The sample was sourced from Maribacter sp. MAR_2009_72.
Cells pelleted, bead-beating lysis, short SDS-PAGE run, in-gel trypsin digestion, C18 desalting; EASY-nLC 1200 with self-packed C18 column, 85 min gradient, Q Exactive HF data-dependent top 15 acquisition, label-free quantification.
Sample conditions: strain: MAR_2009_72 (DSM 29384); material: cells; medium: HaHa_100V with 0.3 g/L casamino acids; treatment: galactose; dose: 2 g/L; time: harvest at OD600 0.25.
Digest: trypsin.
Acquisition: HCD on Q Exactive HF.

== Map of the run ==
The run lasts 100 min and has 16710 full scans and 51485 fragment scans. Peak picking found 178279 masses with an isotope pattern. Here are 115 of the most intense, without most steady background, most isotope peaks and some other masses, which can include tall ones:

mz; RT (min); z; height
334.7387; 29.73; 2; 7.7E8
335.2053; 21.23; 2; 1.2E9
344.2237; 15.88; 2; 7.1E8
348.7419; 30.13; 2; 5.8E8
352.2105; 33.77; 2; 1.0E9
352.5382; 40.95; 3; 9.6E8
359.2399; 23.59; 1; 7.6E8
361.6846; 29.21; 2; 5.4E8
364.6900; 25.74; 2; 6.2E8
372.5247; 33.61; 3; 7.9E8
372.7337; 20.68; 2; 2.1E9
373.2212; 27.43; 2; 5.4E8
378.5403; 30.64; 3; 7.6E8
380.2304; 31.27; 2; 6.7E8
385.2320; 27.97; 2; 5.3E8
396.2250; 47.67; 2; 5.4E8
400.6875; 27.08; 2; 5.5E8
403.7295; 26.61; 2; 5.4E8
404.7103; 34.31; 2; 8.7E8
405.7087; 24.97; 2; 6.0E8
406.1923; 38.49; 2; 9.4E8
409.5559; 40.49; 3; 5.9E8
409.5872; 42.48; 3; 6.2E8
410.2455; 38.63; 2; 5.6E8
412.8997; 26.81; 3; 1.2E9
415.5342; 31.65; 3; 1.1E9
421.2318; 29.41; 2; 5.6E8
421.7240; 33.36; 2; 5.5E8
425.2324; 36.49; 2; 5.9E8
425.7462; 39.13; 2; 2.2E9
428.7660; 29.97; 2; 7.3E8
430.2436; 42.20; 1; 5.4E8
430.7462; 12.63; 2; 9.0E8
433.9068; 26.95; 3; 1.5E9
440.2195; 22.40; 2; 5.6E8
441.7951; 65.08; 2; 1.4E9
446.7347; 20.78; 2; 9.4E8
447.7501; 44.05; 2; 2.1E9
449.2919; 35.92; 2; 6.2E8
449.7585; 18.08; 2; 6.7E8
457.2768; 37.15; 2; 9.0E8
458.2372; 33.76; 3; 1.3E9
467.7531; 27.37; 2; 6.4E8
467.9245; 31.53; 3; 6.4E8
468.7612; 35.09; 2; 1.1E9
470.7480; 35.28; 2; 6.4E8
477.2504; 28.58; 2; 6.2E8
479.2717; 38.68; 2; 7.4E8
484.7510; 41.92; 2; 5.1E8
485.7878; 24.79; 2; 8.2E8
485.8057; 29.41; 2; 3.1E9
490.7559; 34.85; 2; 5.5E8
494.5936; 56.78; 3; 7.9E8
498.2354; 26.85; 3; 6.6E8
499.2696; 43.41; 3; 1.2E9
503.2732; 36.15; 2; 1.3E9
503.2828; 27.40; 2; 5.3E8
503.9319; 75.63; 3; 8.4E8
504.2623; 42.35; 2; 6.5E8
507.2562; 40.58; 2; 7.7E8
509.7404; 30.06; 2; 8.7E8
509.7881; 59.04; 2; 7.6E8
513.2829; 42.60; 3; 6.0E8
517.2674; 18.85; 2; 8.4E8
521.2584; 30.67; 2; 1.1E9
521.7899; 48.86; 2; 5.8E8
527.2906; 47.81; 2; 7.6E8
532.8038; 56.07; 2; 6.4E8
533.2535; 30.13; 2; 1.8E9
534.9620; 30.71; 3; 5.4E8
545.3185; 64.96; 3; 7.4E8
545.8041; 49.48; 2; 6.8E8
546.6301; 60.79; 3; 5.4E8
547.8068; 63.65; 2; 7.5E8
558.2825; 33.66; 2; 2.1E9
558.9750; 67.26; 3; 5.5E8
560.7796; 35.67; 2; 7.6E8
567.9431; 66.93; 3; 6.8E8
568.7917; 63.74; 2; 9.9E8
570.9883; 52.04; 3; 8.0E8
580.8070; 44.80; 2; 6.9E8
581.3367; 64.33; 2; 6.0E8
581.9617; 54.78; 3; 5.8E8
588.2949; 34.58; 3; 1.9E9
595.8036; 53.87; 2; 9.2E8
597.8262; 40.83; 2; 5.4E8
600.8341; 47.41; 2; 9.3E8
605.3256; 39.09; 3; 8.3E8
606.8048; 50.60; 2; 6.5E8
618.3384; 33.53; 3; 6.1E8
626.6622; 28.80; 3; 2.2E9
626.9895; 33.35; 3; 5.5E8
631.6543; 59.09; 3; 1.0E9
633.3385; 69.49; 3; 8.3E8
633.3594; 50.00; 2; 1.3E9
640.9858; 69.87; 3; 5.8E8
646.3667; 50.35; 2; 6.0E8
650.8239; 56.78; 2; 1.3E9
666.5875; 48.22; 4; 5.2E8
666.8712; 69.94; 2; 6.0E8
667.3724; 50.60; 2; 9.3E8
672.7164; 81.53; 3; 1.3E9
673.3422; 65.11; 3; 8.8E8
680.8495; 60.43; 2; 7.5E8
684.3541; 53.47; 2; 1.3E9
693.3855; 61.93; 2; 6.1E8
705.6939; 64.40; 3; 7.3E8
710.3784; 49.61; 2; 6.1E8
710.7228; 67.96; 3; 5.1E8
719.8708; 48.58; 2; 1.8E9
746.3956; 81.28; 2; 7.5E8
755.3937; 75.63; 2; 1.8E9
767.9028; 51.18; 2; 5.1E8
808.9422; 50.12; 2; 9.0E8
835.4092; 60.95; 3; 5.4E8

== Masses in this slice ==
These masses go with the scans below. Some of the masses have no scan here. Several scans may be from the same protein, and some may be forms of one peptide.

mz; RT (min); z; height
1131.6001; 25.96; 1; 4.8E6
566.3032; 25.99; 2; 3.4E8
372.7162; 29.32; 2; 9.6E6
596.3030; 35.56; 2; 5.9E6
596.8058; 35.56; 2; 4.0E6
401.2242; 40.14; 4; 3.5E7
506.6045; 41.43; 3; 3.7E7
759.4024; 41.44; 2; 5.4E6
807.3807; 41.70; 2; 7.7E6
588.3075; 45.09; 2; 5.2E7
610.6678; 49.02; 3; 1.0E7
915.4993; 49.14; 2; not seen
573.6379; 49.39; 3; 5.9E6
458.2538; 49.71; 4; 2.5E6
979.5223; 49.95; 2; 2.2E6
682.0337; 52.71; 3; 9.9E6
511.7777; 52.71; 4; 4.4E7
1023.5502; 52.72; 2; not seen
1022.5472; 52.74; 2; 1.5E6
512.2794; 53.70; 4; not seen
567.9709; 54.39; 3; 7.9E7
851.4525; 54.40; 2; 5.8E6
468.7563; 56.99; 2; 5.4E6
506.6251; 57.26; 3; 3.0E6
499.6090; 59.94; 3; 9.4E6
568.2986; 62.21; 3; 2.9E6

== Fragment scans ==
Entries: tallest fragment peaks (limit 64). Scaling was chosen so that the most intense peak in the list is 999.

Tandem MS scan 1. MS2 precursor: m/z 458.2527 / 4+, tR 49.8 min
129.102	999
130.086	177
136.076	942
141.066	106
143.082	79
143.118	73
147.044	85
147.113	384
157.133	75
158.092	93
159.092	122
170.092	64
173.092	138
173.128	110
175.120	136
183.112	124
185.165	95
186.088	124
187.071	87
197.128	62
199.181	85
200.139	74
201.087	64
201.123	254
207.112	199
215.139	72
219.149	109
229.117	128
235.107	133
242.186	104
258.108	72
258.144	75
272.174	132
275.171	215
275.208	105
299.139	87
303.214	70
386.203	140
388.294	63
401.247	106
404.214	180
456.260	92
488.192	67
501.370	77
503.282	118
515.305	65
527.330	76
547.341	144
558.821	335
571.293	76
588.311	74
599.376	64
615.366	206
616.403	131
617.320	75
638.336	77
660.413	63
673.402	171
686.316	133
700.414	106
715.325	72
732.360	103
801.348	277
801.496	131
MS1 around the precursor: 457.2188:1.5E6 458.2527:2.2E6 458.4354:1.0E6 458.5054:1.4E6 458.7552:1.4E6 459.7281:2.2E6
Fragment matches: 129.102 y1-H2O+ | 130.086 y1-NH3+ | 147.113 y1+ | 158.092 a2+ | 186.088 b2+ | 200.139 y3-NH3++ | 303.214 y2+ | 386.203 int KQE | 401.247 y6++ | 488.192 b5+ | 515.305 y8++ | 527.330 y4-H2O+ | 558.821 y9++ | 615.366 y10++ | 673.402 y5+ | 700.414 y12++ | 801.496 y6+
Putative peptide: NANMGLISDIKQELRK (50%); or NANMGIISDIKQELRK (50%)
I/L variants: identical fragment masses.
Protein: Biopolymer transporter ExbD (V1I91_01705, A0ABU7IP97, Maribacter cobaltidurans)

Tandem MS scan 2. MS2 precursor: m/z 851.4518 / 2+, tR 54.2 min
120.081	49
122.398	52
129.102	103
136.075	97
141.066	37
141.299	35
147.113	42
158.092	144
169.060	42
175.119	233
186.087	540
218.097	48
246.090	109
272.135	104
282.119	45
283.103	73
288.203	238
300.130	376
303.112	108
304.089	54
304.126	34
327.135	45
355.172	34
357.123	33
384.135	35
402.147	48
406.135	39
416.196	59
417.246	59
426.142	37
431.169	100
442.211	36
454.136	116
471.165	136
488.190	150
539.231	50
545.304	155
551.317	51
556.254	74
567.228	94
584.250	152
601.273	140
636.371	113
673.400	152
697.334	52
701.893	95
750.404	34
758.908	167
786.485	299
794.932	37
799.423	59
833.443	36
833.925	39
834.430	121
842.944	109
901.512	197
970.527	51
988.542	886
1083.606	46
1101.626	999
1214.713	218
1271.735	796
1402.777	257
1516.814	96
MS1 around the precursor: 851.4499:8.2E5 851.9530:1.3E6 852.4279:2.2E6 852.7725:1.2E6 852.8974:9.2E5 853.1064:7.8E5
Fragment matches: 158.092 a2+ | 169.060 b2-NH3+ | 175.119 y1+ | 186.087 b2+ | 218.097 int NM-CO | 246.090 int NM | 272.135 a3+ | 282.119 b3-H2O+ | 283.103 b3-NH3+ | 288.203 y2+ | 300.130 b3+ | 303.112 int NMG | 416.196 int NMGL | 417.246 y3+ | 431.169 b4+ | 471.165 b5-NH3+ | 488.190 b5+ | 545.304 y4+ | 551.317 y9++ | 584.250 b6-NH3+ | 601.273 b6+ | 636.371 y11++ | 673.400 y5+ | 697.334 b7-NH3+ | 701.893 y12++ | 750.404 y13-NH3++ | 758.908 y13++ | 786.485 y6+ | 842.944 precursor-NH3++ | 901.512 y7+ | 970.527 y8-H2O+ | 988.542 y8+ | 1083.606 y9-H2O+ | 1101.626 y9+ | 1214.713 y10+ | 1271.735 y11+ | 1402.777 y12+ | 1516.814 y13+
Putative peptide: NANMGLISDIKQELR (50%); or NANMGIISDIKQELR (50%)
I/L variants: identical fragment masses.
Protein: Biopolymer transporter ExbD (V1I91_01705, A0ABU7IP97, Maribacter cobaltidurans)

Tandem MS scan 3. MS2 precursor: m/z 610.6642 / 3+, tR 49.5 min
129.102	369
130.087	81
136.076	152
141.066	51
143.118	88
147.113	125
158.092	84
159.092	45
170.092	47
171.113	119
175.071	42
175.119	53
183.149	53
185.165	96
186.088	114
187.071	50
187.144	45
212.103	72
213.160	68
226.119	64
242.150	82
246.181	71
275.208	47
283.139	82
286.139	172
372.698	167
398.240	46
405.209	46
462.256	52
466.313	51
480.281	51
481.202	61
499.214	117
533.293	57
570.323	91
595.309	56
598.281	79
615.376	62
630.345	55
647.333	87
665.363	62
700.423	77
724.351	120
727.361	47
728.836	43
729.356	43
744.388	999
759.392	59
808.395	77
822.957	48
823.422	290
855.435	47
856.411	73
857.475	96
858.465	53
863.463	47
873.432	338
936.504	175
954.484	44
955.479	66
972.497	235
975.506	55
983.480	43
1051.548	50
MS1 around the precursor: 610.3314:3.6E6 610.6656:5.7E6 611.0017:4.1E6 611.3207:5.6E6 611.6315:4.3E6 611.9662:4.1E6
Fragment matches: 129.102 y1-H2O+ | 130.087 y1-NH3+ | 147.113 y1+ | 158.092 int NA-CO | 175.071 a2+ | 185.165 int VL-CO | 186.088 int NA | 212.103 int PN | 213.160 int VL | 246.181 y2+ | 283.139 int PNA | 372.698 y7++ | 462.256 y4+ | 499.214 int PNASE | 533.293 y5+ | 598.281 int PNASEV | 630.345 b6+ | 647.333 y6+ | 727.361 y7-NH3+ | 744.388 y7+ | 759.392 b7+ | 856.411 b8-NH3+ | 857.475 y8+ | 873.432 b8+ | 954.484 b9-H2O+ | 955.479 b9-NH3+ | 972.497 b9+
Putative peptide: DSSLKVENVLPNASEVK as its M+1 isotope (90%)

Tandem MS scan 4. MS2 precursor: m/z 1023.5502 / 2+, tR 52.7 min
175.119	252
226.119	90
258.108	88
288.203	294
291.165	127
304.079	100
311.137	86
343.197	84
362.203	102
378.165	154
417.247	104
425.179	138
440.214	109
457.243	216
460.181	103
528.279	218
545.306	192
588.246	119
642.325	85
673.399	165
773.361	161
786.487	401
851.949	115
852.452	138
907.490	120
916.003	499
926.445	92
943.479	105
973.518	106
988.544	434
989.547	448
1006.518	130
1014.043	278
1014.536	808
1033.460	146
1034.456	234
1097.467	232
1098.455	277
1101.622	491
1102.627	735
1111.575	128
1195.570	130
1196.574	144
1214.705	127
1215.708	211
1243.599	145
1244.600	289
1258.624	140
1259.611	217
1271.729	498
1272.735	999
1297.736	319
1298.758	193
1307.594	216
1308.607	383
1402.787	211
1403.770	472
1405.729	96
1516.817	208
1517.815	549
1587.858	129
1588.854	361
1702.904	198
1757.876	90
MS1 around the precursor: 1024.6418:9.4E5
Fragment matches: 175.119 y1+ | 288.203 y2+ | 343.197 b3+ | 417.247 y3+ | 440.214 b4-NH3+ | 457.243 b4+ | 528.279 b5+ | 545.306 y4+ | 642.325 b6+ | 673.399 y5+ | 773.361 b7+ | 786.487 y6+ | 926.445 b9-NH3+ | 943.479 b9+ | 988.544 y8+ | 989.547 y8+ iso1 | 1014.043 precursor-NH3++ | 1014.536 precursor-NH3++ iso1 | 1101.622 y9+ | 1102.627 y9+ iso1 | 1214.705 y10+ | 1215.708 y10+ iso1 | 1258.624 b12+ | 1271.729 y11+ | 1272.735 y11+ iso1 | 1402.787 y12+ | 1516.817 y13+ | 1517.815 y13+ iso1 | 1587.858 y14+ | 1588.854 y14+ iso1
Putative peptide: VDKNANMGIISDIKQELR as its M+2 isotope (70%); or VDKNANMGLISDIKQELR as its M+2 isotope (30%)
I/L variants: identical fragment masses.
Protein: Biopolymer transporter ExbD (V1I91_01705, A0ABU7IP97, Maribacter cobaltidurans)

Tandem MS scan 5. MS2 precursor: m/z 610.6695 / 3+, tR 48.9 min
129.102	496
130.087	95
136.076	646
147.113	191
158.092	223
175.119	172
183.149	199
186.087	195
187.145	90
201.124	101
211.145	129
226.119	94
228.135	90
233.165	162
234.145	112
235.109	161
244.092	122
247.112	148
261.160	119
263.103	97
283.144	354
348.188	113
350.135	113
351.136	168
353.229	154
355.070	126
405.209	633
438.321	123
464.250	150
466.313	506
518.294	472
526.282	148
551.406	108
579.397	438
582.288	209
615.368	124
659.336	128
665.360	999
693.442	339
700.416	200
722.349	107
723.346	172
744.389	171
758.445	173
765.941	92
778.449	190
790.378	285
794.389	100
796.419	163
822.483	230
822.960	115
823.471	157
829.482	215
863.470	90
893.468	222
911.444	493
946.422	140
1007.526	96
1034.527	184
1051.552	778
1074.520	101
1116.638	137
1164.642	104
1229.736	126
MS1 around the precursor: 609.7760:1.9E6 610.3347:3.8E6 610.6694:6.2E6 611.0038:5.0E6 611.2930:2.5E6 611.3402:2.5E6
Fragment matches: 129.102 y1-H2O+ | 130.087 y1-NH3+ | 147.113 y1+ | 158.092 a2+ | 186.087 b2+ | 615.368 y10++ | 700.416 y12++ | 765.941 y13++ | 822.960 y14++ | 1116.638 y9+ | 1229.736 y10+
Putative peptide: NANMGLISDIKQELRK (45%); or NANMGIISDIKQELRK (45%)
I/L variants: identical fragment masses.
Protein: Biopolymer transporter ExbD (V1I91_01705, A0ABU7IP97, Maribacter cobaltidurans)
Probable second peptide in the scan: RPVIINENDIFIGNSK [z=3] - 234.145 y2+ | 348.188 y3+ | 353.229 b3+ | 405.209 y4+ | 466.313 b4+ | 518.294 y5+ | 579.397 b5+ | 665.360 y6+ | 693.442 b6+ | 778.449 y7+ | 822.483 b7+ | 893.468 y8+ | 1051.552 b9+ | 1164.642 b10+

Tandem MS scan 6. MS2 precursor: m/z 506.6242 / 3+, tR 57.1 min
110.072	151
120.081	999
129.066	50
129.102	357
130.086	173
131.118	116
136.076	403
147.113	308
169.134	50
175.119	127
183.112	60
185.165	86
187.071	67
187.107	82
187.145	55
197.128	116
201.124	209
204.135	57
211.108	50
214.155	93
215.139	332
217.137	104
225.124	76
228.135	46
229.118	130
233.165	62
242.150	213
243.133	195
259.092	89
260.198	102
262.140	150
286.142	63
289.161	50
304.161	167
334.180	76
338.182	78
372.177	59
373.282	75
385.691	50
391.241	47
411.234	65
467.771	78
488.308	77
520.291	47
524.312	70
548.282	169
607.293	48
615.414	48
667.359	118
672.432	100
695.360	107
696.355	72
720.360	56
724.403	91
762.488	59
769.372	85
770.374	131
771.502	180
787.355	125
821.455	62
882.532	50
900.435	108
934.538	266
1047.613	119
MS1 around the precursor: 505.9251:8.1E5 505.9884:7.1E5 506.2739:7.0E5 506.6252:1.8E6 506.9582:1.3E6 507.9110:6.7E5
Fragment matches: 120.081 immonium F | 129.102 y1-H2O+ | 130.086 y1-NH3+ | 147.113 y1+ | 215.139 a2+ | 225.124 b2-H2O+ | 243.133 b2+ | 372.177 b3+ | 467.771 y8++ | 524.312 y9++ | 615.414 y5+ | 762.488 y6+ | 934.538 y8+ | 1047.613 y9+
Putative peptide: LEEVIGDFVQLKK (99%)
Protein: DNA primase (dnaG, A0ABY0U2Y0, Maribacter dokdonensis)

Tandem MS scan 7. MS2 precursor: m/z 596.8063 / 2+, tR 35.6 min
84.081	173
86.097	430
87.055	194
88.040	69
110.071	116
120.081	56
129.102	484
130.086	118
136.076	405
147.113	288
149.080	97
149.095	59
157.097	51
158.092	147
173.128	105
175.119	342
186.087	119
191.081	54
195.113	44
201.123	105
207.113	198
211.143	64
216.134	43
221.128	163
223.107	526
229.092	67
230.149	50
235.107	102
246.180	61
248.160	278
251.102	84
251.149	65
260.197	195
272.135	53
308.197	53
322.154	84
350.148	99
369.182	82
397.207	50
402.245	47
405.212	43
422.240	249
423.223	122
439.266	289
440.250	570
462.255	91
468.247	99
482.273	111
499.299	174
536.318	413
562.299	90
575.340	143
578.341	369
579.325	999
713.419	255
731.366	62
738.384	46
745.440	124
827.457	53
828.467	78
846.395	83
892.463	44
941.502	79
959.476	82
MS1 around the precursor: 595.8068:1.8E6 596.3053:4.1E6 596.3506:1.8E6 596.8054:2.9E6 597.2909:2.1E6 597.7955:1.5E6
Fragment matches: 84.081 immonium K-NH3 | 86.097 immonium L/I | 87.055 a1+ | 88.040 immonium D | 129.102 y1-H2O+ | 130.086 y1-NH3+ | 147.113 y1+ | 158.092 a2+ | 186.087 b2+ | 260.197 y2+ | 272.135 a3+ | 462.255 y4+ | 575.340 y5+ | 745.440 y7+
Putative peptide: NANM[Oxidation]GIISDIK as its M+1 isotope (65%); or NANM[Oxidation]GLISDIK as its M+1 isotope (25%)
I/L variants: identical fragment masses.
Protein: Biopolymer transporter ExbD (V1I91_01705, A0ABU7IP97, Maribacter cobaltidurans)

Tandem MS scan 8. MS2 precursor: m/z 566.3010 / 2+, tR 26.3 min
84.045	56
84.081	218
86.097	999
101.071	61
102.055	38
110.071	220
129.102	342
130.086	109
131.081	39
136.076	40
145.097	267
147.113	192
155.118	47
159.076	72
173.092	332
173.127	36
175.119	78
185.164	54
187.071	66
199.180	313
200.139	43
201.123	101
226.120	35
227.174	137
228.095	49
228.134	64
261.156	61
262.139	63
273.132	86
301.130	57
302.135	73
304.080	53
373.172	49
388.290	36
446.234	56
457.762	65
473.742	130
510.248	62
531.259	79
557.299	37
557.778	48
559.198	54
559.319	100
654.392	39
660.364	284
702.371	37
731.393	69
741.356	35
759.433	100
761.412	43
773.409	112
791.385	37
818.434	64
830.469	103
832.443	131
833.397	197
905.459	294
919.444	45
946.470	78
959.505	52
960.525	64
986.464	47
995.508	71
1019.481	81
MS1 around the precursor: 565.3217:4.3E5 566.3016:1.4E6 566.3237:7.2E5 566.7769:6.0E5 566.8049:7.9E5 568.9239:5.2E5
Fragment matches: 84.045 immonium E-H2O | 84.081 immonium K-NH3 | 86.097 immonium L/I | 102.055 immonium E | 129.102 y1-H2O+ | 130.086 y1-NH3+ | 145.097 a2+ | 147.113 y1+ | 173.092 b2+ | 261.156 y2+ | 302.135 b3+ | 373.172 b4+ | 557.299 precursor-H2O++ | 559.319 y5+ | 660.364 y6+ | 759.433 y7+ | 830.469 y8+ | 959.505 y9+
Putative peptide: TAEAVTNAINK (99%)

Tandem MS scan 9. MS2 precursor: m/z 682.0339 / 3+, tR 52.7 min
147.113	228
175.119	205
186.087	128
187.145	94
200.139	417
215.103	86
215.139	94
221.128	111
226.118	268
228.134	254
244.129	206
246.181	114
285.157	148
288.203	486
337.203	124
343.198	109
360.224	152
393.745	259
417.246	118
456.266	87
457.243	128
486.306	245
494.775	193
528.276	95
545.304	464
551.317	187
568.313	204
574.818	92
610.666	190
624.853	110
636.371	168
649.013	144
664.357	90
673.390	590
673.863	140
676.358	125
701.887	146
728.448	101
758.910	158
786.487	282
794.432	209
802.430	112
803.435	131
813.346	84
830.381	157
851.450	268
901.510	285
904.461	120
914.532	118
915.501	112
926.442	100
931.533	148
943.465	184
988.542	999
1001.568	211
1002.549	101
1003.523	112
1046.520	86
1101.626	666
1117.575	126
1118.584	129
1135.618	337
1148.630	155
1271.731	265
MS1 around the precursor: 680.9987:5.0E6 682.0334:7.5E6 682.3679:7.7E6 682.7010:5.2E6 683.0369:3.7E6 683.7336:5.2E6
Fragment matches: 175.119 y1+ | 186.087 int NA | 215.103 b2+ | 244.129 int DK | 288.203 y2+ | 337.203 y5++ | 343.198 b3+ | 393.745 y6++ | 417.246 y3+ | 457.243 b4+ | 494.775 y8++ | 528.276 b5+ | 545.304 y4+ | 551.317 y9++ | 610.666 y16+++ | 636.371 y11++ | 649.013 y17+++ | 676.358 precursor-NH3+++ | 701.887 y12++ | 758.910 y13++ | 786.487 y6+ | 794.432 y14++ | 830.381 b8+ | 851.450 y15++ | 901.510 y7+ | 915.501 y16++ | 926.442 b9-NH3+ | 943.465 b9+ | 988.542 y8+ | 1101.626 y9+ | 1271.731 y11+
Putative peptide: VDKNANMGLISDIKQELR (50%); or VDKNANMGIISDIKQELR (50%)
I/L variants: identical fragment masses.
Protein: Biopolymer transporter ExbD (V1I91_01705, A0ABU7IP97, Maribacter cobaltidurans)

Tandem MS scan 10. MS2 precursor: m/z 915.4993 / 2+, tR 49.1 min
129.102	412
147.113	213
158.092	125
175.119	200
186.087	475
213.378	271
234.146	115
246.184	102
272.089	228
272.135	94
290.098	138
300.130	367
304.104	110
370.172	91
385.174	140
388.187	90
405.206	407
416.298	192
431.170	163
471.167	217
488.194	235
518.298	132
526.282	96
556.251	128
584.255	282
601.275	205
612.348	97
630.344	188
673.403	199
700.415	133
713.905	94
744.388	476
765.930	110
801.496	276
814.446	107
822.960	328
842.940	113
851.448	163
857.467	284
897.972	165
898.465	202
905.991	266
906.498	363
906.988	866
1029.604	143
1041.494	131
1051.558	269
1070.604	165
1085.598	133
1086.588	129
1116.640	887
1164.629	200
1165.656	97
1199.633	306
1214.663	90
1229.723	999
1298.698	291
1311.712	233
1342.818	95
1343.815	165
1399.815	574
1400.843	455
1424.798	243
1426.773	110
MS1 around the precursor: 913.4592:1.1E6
Fragment matches: 129.102 y1-H2O+ | 147.113 y1+ | 158.092 a2+ | 186.087 b2+ | 272.135 a3+ | 300.130 b3+ | 416.298 y3+ | 431.170 b4+ | 471.167 b5-NH3+ | 488.194 b5+ | 584.255 b6-NH3+ | 601.275 b6+ | 673.403 y5+ | 700.415 y12++ | 765.930 y13++ | 801.496 y6+ | 814.446 y14-NH3++ | 822.960 y14++ | 906.498 precursor-H2O++ | 906.988 precursor-NH3++ | 1029.604 y8+ | 1116.640 y9+ | 1229.723 y10+ | 1342.818 y11+ | 1399.815 y12+
Putative peptide: NANMGLISDIKQELRK (50%); or NANMGIISDIKQELRK (50%)
I/L variants: identical fragment masses.
Protein: Biopolymer transporter ExbD (V1I91_01705, A0ABU7IP97, Maribacter cobaltidurans)

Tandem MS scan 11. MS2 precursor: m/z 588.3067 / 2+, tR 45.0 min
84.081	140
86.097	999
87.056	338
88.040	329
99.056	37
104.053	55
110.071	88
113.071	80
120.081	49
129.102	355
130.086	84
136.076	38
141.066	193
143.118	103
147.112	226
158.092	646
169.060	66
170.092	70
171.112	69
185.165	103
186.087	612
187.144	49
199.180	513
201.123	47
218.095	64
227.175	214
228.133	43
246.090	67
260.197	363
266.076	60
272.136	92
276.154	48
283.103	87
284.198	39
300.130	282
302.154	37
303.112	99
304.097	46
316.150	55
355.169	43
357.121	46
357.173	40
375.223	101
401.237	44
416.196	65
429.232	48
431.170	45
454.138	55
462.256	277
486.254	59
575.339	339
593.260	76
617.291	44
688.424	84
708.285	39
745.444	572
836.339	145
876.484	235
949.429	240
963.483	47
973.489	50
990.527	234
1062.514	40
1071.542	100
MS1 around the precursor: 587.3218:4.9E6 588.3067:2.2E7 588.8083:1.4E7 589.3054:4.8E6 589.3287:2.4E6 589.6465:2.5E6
Fragment matches: 84.081 immonium K-NH3 | 86.097 immonium L/I | 87.056 a1+ | 88.040 immonium D | 104.053 immonium M | 129.102 y1-H2O+ | 130.086 y1-NH3+ | 143.118 int GL-CO | 147.112 y1+ | 158.092 a2+ | 169.060 b2-NH3+ | 171.112 int GL | 186.087 b2+ | 199.180 int LI-CO | 201.123 int IS | 218.095 int NM-CO | 227.175 int LI | 246.090 int NM | 260.197 y2+ | 272.136 a3+ | 283.103 b3-NH3+ | 284.198 int GLI | 300.130 b3+ | 302.154 int MGL | 303.112 int NMG | 316.150 int ISD | 375.223 y3+ | 416.196 int NMGL | 429.232 int LISD | 431.170 b4+ | 462.256 y4+ | 575.339 y5+ | 688.424 y6+ | 745.444 y7+ | 876.484 y8+ | 990.527 y9+
Putative peptide: NANMGLISDIK (50%); or NANMGIISDIK (50%)
I/L variants: identical fragment masses.
Protein: Biopolymer transporter ExbD (V1I91_01705, A0ABU7IP97, Maribacter cobaltidurans)

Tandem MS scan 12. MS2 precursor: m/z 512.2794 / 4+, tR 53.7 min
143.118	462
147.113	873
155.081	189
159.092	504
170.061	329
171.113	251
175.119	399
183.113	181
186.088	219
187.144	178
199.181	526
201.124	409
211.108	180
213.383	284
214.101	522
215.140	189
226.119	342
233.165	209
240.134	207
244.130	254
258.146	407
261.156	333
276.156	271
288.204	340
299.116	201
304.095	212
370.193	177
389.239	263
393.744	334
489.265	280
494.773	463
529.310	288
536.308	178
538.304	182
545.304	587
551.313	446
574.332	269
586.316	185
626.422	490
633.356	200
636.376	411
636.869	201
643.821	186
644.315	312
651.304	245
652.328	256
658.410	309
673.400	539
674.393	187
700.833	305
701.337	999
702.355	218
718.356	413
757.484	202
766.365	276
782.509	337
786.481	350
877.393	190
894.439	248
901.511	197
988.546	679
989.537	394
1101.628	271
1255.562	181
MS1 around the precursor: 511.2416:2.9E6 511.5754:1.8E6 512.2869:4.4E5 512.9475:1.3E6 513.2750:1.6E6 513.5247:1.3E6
Fragment matches: 175.119 y1+ | 288.204 y2+ | 393.744 y6++ | 494.773 y8++ | 545.304 y4+ | 551.313 y9++ | 636.376 y11++ | 673.400 y5+ | 786.481 y6+ | 901.511 y7+ | 988.546 y8+ | 1101.628 y9+
Putative peptide: VDKNANMGIISDIKQELR as its M+2 isotope (70%); or VDKNANMGLISDIKQELR as its M+2 isotope (30%)
I/L variants: identical fragment masses.
Protein: Biopolymer transporter ExbD (V1I91_01705, A0ABU7IP97, Maribacter cobaltidurans)

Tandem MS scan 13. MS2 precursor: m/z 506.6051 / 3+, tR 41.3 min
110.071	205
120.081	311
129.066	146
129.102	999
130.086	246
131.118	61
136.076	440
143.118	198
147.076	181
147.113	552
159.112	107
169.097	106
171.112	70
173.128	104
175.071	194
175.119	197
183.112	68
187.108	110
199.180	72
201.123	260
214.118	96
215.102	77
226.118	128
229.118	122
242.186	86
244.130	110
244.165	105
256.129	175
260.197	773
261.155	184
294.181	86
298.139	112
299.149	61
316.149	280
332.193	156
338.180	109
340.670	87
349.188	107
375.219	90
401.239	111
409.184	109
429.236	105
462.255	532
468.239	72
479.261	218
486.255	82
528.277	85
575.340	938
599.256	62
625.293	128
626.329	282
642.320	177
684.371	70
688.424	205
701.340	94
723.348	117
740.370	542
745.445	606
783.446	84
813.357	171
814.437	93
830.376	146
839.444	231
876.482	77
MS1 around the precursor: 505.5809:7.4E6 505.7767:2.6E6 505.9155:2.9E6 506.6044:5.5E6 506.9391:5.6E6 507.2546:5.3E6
Fragment matches: 129.102 y1-H2O+ | 130.086 y1-NH3+ | 147.113 y1+ | 187.108 a2+ | 215.102 b2+ | 242.186 y2-H2O+ | 256.129 b5-NH3++ | 260.197 y2+ | 298.139 int ISD-H2O | 316.149 int ISD | 375.219 y3+ | 429.236 int LISD | 462.255 y4+ | 528.277 b5+ | 575.340 y5+ | 625.293 b6-NH3+ | 642.320 b6+ | 688.424 y6+ | 745.445 y7+ | 813.357 b8-NH3+ | 830.376 b8+ | 876.482 y8+
Putative peptide: VDKNANMGLISDIK (50%); or VDKNANMGIISDIK (50%)
I/L variants: identical fragment masses.
Protein: Biopolymer transporter ExbD (V1I91_01705, A0ABU7IP97, Maribacter cobaltidurans)
Probable second peptide in the scan: SSVNFFANK [z=2] - 175.071 b2+ | 261.155 y2+ | 332.193 y3+ | 479.261 y4+ | 626.329 y5+ | 740.370 y6+ | 839.444 y7+

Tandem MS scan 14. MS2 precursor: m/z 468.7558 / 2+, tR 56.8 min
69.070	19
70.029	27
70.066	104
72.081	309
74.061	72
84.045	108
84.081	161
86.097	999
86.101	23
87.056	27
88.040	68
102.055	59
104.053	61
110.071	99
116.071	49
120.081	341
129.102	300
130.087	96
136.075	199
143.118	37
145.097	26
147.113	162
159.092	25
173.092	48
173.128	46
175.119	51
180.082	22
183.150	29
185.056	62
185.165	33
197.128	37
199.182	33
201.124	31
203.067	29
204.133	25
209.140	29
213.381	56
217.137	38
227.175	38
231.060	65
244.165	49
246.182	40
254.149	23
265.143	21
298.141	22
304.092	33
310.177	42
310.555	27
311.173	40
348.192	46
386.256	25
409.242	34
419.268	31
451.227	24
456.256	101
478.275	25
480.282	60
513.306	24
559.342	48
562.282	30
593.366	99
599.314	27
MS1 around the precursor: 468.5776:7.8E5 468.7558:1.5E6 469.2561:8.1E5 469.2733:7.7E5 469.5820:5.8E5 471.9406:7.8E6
Fragment matches: 72.081 immonium V | 84.081 immonium K-NH3 | 86.097 immonium L/I | 88.040 a1+ | 129.102 y1-H2O+ | 130.087 y1-NH3+ | 136.075 immonium Y | 147.113 y1+ | 199.182 int IL-CO | 203.067 a2+ | 227.175 int IL | 231.060 b2+ | 246.182 y2+ | 348.192 int LAY | 409.242 y3+ | 480.282 y4+ | 593.366 y5+
Putative peptide: DDILAYVK (95%)

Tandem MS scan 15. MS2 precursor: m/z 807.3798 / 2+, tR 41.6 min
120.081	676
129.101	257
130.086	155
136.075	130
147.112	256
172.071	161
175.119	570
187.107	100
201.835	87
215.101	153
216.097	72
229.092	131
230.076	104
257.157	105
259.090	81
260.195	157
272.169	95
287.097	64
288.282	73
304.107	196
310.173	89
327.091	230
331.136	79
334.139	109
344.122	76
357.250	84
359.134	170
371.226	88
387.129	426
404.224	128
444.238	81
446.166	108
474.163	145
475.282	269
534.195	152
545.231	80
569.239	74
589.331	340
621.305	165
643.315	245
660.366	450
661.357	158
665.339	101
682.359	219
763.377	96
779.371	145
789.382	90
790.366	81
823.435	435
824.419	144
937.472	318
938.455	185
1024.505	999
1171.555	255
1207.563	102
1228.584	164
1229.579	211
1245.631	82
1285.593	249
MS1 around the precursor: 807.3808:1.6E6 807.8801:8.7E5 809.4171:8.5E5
Fragment matches: 120.081 immonium F | 129.101 y1-H2O+ | 130.086 y1-NH3+ | 136.075 immonium Y | 147.112 y1+ | 172.071 int NG | 187.107 a2+ | 215.101 b2+ | 216.097 int SQ | 229.092 int NGG | 230.076 int DN | 260.195 y2+ | 287.097 int DNG | 371.226 y3-NH3+ | 475.282 y4+ | 589.331 y5+ | 643.315 y12++ | 660.366 y6+ | 823.435 y7+ | 937.472 y8+ | 1024.505 y9+ | 1171.555 y10+ | 1228.584 y11+ | 1229.579 y11+ iso1 | 1285.593 y12+
Putative peptide: VDNGGFSNYANSQLK (99%)

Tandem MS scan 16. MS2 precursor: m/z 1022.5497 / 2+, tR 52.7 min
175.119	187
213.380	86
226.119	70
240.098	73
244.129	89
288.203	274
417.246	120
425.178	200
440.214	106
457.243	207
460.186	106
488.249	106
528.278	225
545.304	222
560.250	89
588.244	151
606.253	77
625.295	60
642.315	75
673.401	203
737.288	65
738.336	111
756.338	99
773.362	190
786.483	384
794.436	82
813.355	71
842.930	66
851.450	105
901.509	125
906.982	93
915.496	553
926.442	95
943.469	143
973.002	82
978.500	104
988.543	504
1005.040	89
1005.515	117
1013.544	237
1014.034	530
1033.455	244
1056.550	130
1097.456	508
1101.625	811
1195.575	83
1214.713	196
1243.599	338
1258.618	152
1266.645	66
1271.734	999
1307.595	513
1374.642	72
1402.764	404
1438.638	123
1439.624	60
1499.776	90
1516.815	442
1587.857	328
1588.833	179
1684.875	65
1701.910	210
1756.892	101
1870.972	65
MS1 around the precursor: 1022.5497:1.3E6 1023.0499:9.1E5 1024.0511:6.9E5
Fragment matches: 175.119 y1+ | 244.129 int DK | 288.203 y2+ | 417.246 y3+ | 440.214 b4-NH3+ | 457.243 b4+ | 528.278 b5+ | 545.304 y4+ | 625.295 b6-NH3+ | 642.315 b6+ | 673.401 y5+ | 756.338 b7-NH3+ | 773.362 b7+ | 786.483 y6+ | 794.436 y14++ | 813.355 b8-NH3+ | 842.930 y15-NH3++ | 851.450 y15++ | 901.509 y7+ | 906.982 y16-NH3++ | 915.496 y16++ | 926.442 b9-NH3+ | 943.469 b9+ | 973.002 y17++ | 988.543 y8+ | 1013.544 precursor-H2O++ | 1014.034 precursor-NH3++ | 1056.550 b10+ | 1101.625 y9+ | 1214.713 y10+ | 1258.618 b12+ | 1271.734 y11+ | 1402.764 y12+ | 1499.776 b14+ | 1516.815 y13+ | 1587.857 y14+ | 1684.875 y15-NH3+ | 1701.910 y15+ | 1756.892 b16+
Putative peptide: VDKNANMGLISDIKQELR (50%); or VDKNANMGIISDIKQELR (50%)
I/L variants: identical fragment masses.
Protein: Biopolymer transporter ExbD (V1I91_01705, A0ABU7IP97, Maribacter cobaltidurans)

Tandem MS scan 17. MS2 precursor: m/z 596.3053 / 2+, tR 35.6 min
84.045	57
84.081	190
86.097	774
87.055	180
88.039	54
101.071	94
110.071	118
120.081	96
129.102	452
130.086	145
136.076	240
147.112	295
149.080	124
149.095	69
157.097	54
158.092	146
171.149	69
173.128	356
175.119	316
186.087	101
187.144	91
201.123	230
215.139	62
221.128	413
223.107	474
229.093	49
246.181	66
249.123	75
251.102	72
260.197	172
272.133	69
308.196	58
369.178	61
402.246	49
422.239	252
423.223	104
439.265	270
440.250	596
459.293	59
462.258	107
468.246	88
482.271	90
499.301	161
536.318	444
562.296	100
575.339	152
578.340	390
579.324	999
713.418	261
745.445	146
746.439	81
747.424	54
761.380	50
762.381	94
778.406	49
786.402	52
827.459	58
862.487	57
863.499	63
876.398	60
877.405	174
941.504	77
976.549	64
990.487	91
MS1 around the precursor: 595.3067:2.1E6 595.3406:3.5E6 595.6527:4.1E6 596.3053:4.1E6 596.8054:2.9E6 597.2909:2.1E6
Fragment matches: 84.081 immonium K-NH3 | 86.097 immonium L/I | 87.055 a1+ | 88.039 immonium D | 129.102 y1-H2O+ | 130.086 y1-NH3+ | 147.112 y1+ | 158.092 a2+ | 186.087 b2+ | 260.197 y2+ | 272.133 a3+ | 462.258 y4+ | 575.339 y5+ | 745.445 y7+
Putative peptide: NANM[Oxidation]GLISDIK (50%); or NANM[Oxidation]GIISDIK (50%)
I/L variants: identical fragment masses.
Protein: Biopolymer transporter ExbD (V1I91_01705, A0ABU7IP97, Maribacter cobaltidurans)

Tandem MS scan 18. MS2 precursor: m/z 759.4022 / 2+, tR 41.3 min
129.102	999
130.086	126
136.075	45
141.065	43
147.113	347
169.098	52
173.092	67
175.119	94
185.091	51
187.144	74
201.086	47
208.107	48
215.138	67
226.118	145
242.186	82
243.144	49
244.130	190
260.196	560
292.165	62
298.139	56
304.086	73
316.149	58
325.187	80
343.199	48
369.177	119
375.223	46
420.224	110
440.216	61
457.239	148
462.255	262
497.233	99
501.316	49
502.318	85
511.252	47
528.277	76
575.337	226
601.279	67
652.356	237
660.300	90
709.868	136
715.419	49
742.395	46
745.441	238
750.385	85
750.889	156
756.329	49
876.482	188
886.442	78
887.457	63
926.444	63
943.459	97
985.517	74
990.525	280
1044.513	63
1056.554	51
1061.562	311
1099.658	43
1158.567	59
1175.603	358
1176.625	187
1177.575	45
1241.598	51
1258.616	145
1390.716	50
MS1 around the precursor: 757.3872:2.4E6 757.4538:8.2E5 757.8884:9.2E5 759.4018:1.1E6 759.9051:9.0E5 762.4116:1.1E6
Fragment matches: 129.102 y1-H2O+ | 130.086 y1-NH3+ | 147.113 y1+ | 242.186 y2-H2O+ | 243.144 int KN | 244.130 int DK | 260.196 y2+ | 298.139 int ISD-H2O | 316.149 int ISD | 325.187 b3-H2O+ | 343.199 b3+ | 375.223 y3+ | 440.216 b4-NH3+ | 457.239 b4+ | 462.255 y4+ | 511.252 b5-NH3+ | 528.277 b5+ | 575.337 y5+ | 652.356 y12++ | 709.868 y13++ | 745.441 y7+ | 750.889 precursor-NH3++ | 756.329 b7-NH3+ | 876.482 y8+ | 926.444 b9-NH3+ | 943.459 b9+ | 990.525 y9+ | 1056.554 b10+ | 1061.562 y10+ | 1158.567 y11-NH3+ | 1175.603 y11+ | 1258.616 b12+
Putative peptide: VDKNANMGLISDIK (50%); or VDKNANMGIISDIK (50%)
I/L variants: identical fragment masses.
Protein: Biopolymer transporter ExbD (V1I91_01705, A0ABU7IP97, Maribacter cobaltidurans)

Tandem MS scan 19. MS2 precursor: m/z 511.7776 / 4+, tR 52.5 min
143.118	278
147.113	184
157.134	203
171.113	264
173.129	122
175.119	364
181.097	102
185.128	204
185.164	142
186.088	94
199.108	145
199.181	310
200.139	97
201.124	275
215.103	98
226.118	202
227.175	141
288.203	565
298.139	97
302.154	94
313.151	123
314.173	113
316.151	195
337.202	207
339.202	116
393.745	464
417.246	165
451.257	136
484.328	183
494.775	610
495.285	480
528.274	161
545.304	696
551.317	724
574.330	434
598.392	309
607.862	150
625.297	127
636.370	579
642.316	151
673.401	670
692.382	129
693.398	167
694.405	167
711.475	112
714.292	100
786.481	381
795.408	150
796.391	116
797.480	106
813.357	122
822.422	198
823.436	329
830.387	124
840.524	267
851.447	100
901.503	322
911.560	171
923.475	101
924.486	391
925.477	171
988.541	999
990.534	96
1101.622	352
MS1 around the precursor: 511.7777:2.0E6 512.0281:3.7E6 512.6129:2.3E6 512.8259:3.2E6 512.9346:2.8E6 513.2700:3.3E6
Fragment matches: 143.118 int GL-CO | 171.113 int GL | 173.129 int IS-CO | 175.119 y1+ | 186.088 int NA | 199.181 int LI-CO | 201.124 int IS | 215.103 b2+ | 227.175 int LI | 288.203 y2+ | 298.139 int ISD-H2O | 302.154 int MGL | 313.151 b6-NH3++ | 316.151 int ISD | 337.202 y5++ | 393.745 y6++ | 417.246 y3+ | 451.257 y7++ | 494.775 y8++ | 528.274 b5+ | 545.304 y4+ | 551.317 y9++ | 607.862 y10++ | 625.297 b6-NH3+ | 636.370 y11++ | 642.316 b6+ | 673.401 y5+ | 786.481 y6+ | 813.357 b8-NH3+ | 830.387 b8+ | 851.447 y15++ | 901.503 y7+ | 988.541 y8+ | 1101.622 y9+
Putative peptide: VDKNANMGLISDIKQELR (50%); or VDKNANMGIISDIKQELR (50%)
I/L variants: identical fragment masses.
Protein: Biopolymer transporter ExbD (V1I91_01705, A0ABU7IP97, Maribacter cobaltidurans)

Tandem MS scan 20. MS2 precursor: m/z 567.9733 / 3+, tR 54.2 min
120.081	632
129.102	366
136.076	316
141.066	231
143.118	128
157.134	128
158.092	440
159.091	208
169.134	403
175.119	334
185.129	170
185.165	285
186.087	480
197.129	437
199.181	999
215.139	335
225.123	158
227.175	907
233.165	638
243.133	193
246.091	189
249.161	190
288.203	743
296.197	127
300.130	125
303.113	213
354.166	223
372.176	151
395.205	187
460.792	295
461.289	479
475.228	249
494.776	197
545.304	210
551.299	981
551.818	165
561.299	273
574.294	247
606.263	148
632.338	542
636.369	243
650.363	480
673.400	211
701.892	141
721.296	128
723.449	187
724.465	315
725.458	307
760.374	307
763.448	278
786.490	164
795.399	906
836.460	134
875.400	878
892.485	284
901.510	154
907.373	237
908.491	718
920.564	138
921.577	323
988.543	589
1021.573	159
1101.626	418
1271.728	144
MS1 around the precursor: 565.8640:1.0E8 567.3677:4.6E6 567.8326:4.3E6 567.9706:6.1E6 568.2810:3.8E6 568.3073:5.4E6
Fragment matches: 158.092 a2+ | 175.119 y1+ | 186.087 b2+ | 288.203 y2+ | 300.130 b3+ | 303.113 int NMG | 494.776 y8++ | 545.304 y4+ | 636.369 y11++ | 673.400 y5+ | 701.892 y12++ | 786.490 y6+ | 901.510 y7+ | 988.543 y8+ | 1101.626 y9+ | 1271.728 y11+
Putative peptide: NANMGLISDIKQELR (45%); or NANMGIISDIKQELR (45%)
I/L variants: identical fragment masses.
Protein: Biopolymer transporter ExbD (V1I91_01705, A0ABU7IP97, Maribacter cobaltidurans)
Probable second peptide in the scan: ELELVGVGYR [z=2] - 243.133 b2+ | 372.176 b3+ | 395.205 y3+ | 650.363 y6+ | 763.448 y7+ | 892.485 y8+

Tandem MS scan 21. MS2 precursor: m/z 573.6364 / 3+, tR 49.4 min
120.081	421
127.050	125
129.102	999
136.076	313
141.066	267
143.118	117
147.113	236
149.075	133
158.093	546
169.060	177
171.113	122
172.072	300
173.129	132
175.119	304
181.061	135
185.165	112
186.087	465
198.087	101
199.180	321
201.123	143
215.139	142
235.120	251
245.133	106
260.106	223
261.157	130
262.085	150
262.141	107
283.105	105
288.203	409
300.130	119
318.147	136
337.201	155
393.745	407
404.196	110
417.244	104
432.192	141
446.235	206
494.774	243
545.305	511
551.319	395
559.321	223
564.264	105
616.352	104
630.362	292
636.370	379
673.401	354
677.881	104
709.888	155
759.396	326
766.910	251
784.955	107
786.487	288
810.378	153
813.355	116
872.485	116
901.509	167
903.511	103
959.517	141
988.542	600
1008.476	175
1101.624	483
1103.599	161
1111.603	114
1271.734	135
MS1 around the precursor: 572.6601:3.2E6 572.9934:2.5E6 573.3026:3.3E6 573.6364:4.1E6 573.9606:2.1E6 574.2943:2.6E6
Fragment matches: 143.118 int GI-CO | 158.093 a2+ | 169.060 b2-NH3+ | 171.113 int GI | 173.129 int IS-CO | 175.119 y1+ | 186.087 b2+ | 201.123 int IS | 262.085 int NM[Oxidation] | 283.105 b3-NH3+ | 288.203 y2+ | 300.130 b3+ | 318.147 int M[Oxidation]GI | 337.201 y5++ | 393.745 y6++ | 417.244 y3+ | 432.192 int NM[Oxidation]GI | 494.774 y8++ | 545.305 y4+ | 551.319 y9++ | 636.370 y11++ | 673.401 y5+ | 709.888 y12++ | 766.910 y13++ | 786.487 y6+ | 901.509 y7+ | 988.542 y8+ | 1101.624 y9+ | 1271.734 y11+
Putative peptide: NANM[Oxidation]GIISDIKQELR as its M+1 isotope (70%); or NANM[Oxidation]GLISDIKQELR as its M+1 isotope (30%)
I/L variants: identical fragment masses.
Protein: Biopolymer transporter ExbD (V1I91_01705, A0ABU7IP97, Maribacter cobaltidurans)

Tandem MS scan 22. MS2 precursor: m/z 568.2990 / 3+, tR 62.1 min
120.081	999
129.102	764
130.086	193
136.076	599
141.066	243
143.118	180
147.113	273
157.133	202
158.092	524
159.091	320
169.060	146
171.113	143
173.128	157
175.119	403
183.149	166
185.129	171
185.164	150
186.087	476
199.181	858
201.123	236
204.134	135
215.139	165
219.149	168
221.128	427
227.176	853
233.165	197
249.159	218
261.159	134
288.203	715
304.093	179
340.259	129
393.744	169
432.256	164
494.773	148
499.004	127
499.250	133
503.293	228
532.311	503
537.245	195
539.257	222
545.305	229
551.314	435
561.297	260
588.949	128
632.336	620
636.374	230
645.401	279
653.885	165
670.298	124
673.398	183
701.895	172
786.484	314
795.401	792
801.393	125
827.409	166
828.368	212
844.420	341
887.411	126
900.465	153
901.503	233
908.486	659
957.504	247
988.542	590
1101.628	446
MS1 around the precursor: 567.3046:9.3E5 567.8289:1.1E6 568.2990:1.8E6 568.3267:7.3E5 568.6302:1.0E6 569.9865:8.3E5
Fragment matches: 158.092 a2+ | 169.060 b2-NH3+ | 175.119 y1+ | 186.087 b2+ | 288.203 y2+ | 393.744 y6++ | 494.773 y8++ | 545.305 y4+ | 551.314 y9++ | 636.374 y11++ | 673.398 y5+ | 701.895 y12++ | 786.484 y6+ | 901.503 y7+ | 988.542 y8+ | 1101.628 y9+
Putative peptide: NAN[Deamidated]MGLISDIKQELR (65%); or NANMGIISDIKQELR as its M+1 isotope (15%); or NANMGLISDIKQELR as its M+1 isotope (5%)
Protein: Biopolymer transporter ExbD (V1I91_01705, A0ABU7IP97, Maribacter cobaltidurans)

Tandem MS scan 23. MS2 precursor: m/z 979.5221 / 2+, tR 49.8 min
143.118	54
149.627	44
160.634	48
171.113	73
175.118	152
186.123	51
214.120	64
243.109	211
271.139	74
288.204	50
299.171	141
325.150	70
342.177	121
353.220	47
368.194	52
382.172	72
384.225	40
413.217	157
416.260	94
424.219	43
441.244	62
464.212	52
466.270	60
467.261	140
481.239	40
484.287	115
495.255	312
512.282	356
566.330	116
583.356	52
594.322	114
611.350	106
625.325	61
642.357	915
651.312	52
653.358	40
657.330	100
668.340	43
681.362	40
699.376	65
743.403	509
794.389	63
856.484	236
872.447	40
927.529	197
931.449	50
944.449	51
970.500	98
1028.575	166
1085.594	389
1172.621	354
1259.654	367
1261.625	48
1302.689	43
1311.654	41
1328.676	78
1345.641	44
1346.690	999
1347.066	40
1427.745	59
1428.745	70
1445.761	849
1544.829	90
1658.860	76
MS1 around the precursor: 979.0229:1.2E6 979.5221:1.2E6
Fragment matches: 143.118 a2+ | 171.113 b2+ | 175.118 y1+ | 186.123 int NV-CO | 214.120 int NV | 243.109 int QN | 288.204 y2+ | 299.171 b3+ | 342.177 int QNV | 413.217 b4+ | 416.260 y3+ | 441.244 int QNVV | 484.287 a5+ | 495.255 b5-NH3+ | 512.282 b5+ | 583.356 a6+ | 594.322 b6-NH3+ | 611.350 b6+ | 625.325 y5-NH3+ | 642.357 y5+ | 681.362 b7-NH3+ | 743.403 y6+ | 856.484 y7+ | 872.447 b9+ | 927.529 y8+ | 970.500 precursor-NH3++ | 1028.575 y9+ | 1085.594 y10+ | 1172.621 y11+ | 1259.654 y12+ | 1328.676 y13-H2O+ | 1346.690 y13+ | 1427.745 y14-H2O+ | 1428.745 y14-NH3+ | 1445.761 y14+ | 1544.829 y15+ | 1658.860 y16+
Putative peptide: GIQNVVSSSGTALTPEQIR as its M+1 isotope (90%)

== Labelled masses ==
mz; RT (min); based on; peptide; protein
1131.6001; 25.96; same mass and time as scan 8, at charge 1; TAEAVTNAINK; -
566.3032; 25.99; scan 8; TAEAVTNAINK; -
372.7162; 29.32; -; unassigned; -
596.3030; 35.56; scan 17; NANM[Oxidation]GLISDIK (I or L uncertain); Biopolymer transporter ExbD (A0ABU7IP97)
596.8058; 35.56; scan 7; NANM[Oxidation]GIISDIK as its M+1 isotope (I or L uncertain); Biopolymer transporter ExbD (A0ABU7IP97)
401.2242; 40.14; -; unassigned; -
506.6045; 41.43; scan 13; VDKNANMGLISDIK (I or L uncertain); Biopolymer transporter ExbD (A0ABU7IP97)
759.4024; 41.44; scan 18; VDKNANMGLISDIK (I or L uncertain); Biopolymer transporter ExbD (A0ABU7IP97)
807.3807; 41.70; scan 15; VDNGGFSNYANSQLK; -
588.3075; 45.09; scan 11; NANMGLISDIK (I or L uncertain); Biopolymer transporter ExbD (A0ABU7IP97)
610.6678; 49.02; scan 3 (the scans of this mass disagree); DSSLKVENVLPNASEVK as its M+1 isotope; -
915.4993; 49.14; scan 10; NANMGLISDIKQELRK (I or L uncertain); Biopolymer transporter ExbD (A0ABU7IP97)
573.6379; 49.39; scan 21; NANM[Oxidation]GIISDIKQELR as its M+1 isotope (I or L uncertain); Biopolymer transporter ExbD (A0ABU7IP97)
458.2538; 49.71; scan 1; NANMGLISDIKQELRK (I or L uncertain); Biopolymer transporter ExbD (A0ABU7IP97)
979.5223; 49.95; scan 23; GIQNVVSSSGTALTPEQIR as its M+1 isotope; -
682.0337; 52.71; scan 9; VDKNANMGLISDIKQELR (I or L uncertain); Biopolymer transporter ExbD (A0ABU7IP97)
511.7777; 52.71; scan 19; VDKNANMGLISDIKQELR (I or L uncertain); Biopolymer transporter ExbD (A0ABU7IP97)
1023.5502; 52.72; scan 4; VDKNANMGIISDIKQELR as its M+2 isotope (I or L uncertain); Biopolymer transporter ExbD (A0ABU7IP97)
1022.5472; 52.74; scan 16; VDKNANMGLISDIKQELR (I or L uncertain); Biopolymer transporter ExbD (A0ABU7IP97)
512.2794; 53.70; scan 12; VDKNANMGIISDIKQELR as its M+2 isotope (I or L uncertain); Biopolymer transporter ExbD (A0ABU7IP97)
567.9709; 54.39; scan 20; NANMGLISDIKQELR (I or L uncertain); Biopolymer transporter ExbD (A0ABU7IP97)
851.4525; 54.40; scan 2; NANMGLISDIKQELR (I or L uncertain); Biopolymer transporter ExbD (A0ABU7IP97)
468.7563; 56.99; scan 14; DDILAYVK; -
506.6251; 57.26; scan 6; LEEVIGDFVQLKK; dnaG
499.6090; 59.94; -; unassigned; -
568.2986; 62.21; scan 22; NAN[Deamidated]MGLISDIKQELR (I or L uncertain); Biopolymer transporter ExbD (A0ABU7IP97)

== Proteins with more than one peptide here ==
- Scans 1, 2, 4, 5, 7, 9, 10, 11, 12, 13, 16, 17, 18, 19, 20, 21 and 22: 8 peptides of Biopolymer transporter ExbD (V1I91_01705, A0ABU7IP97, Maribacter cobaltidurans). These scans cover residues 122-140 of its 160 residues.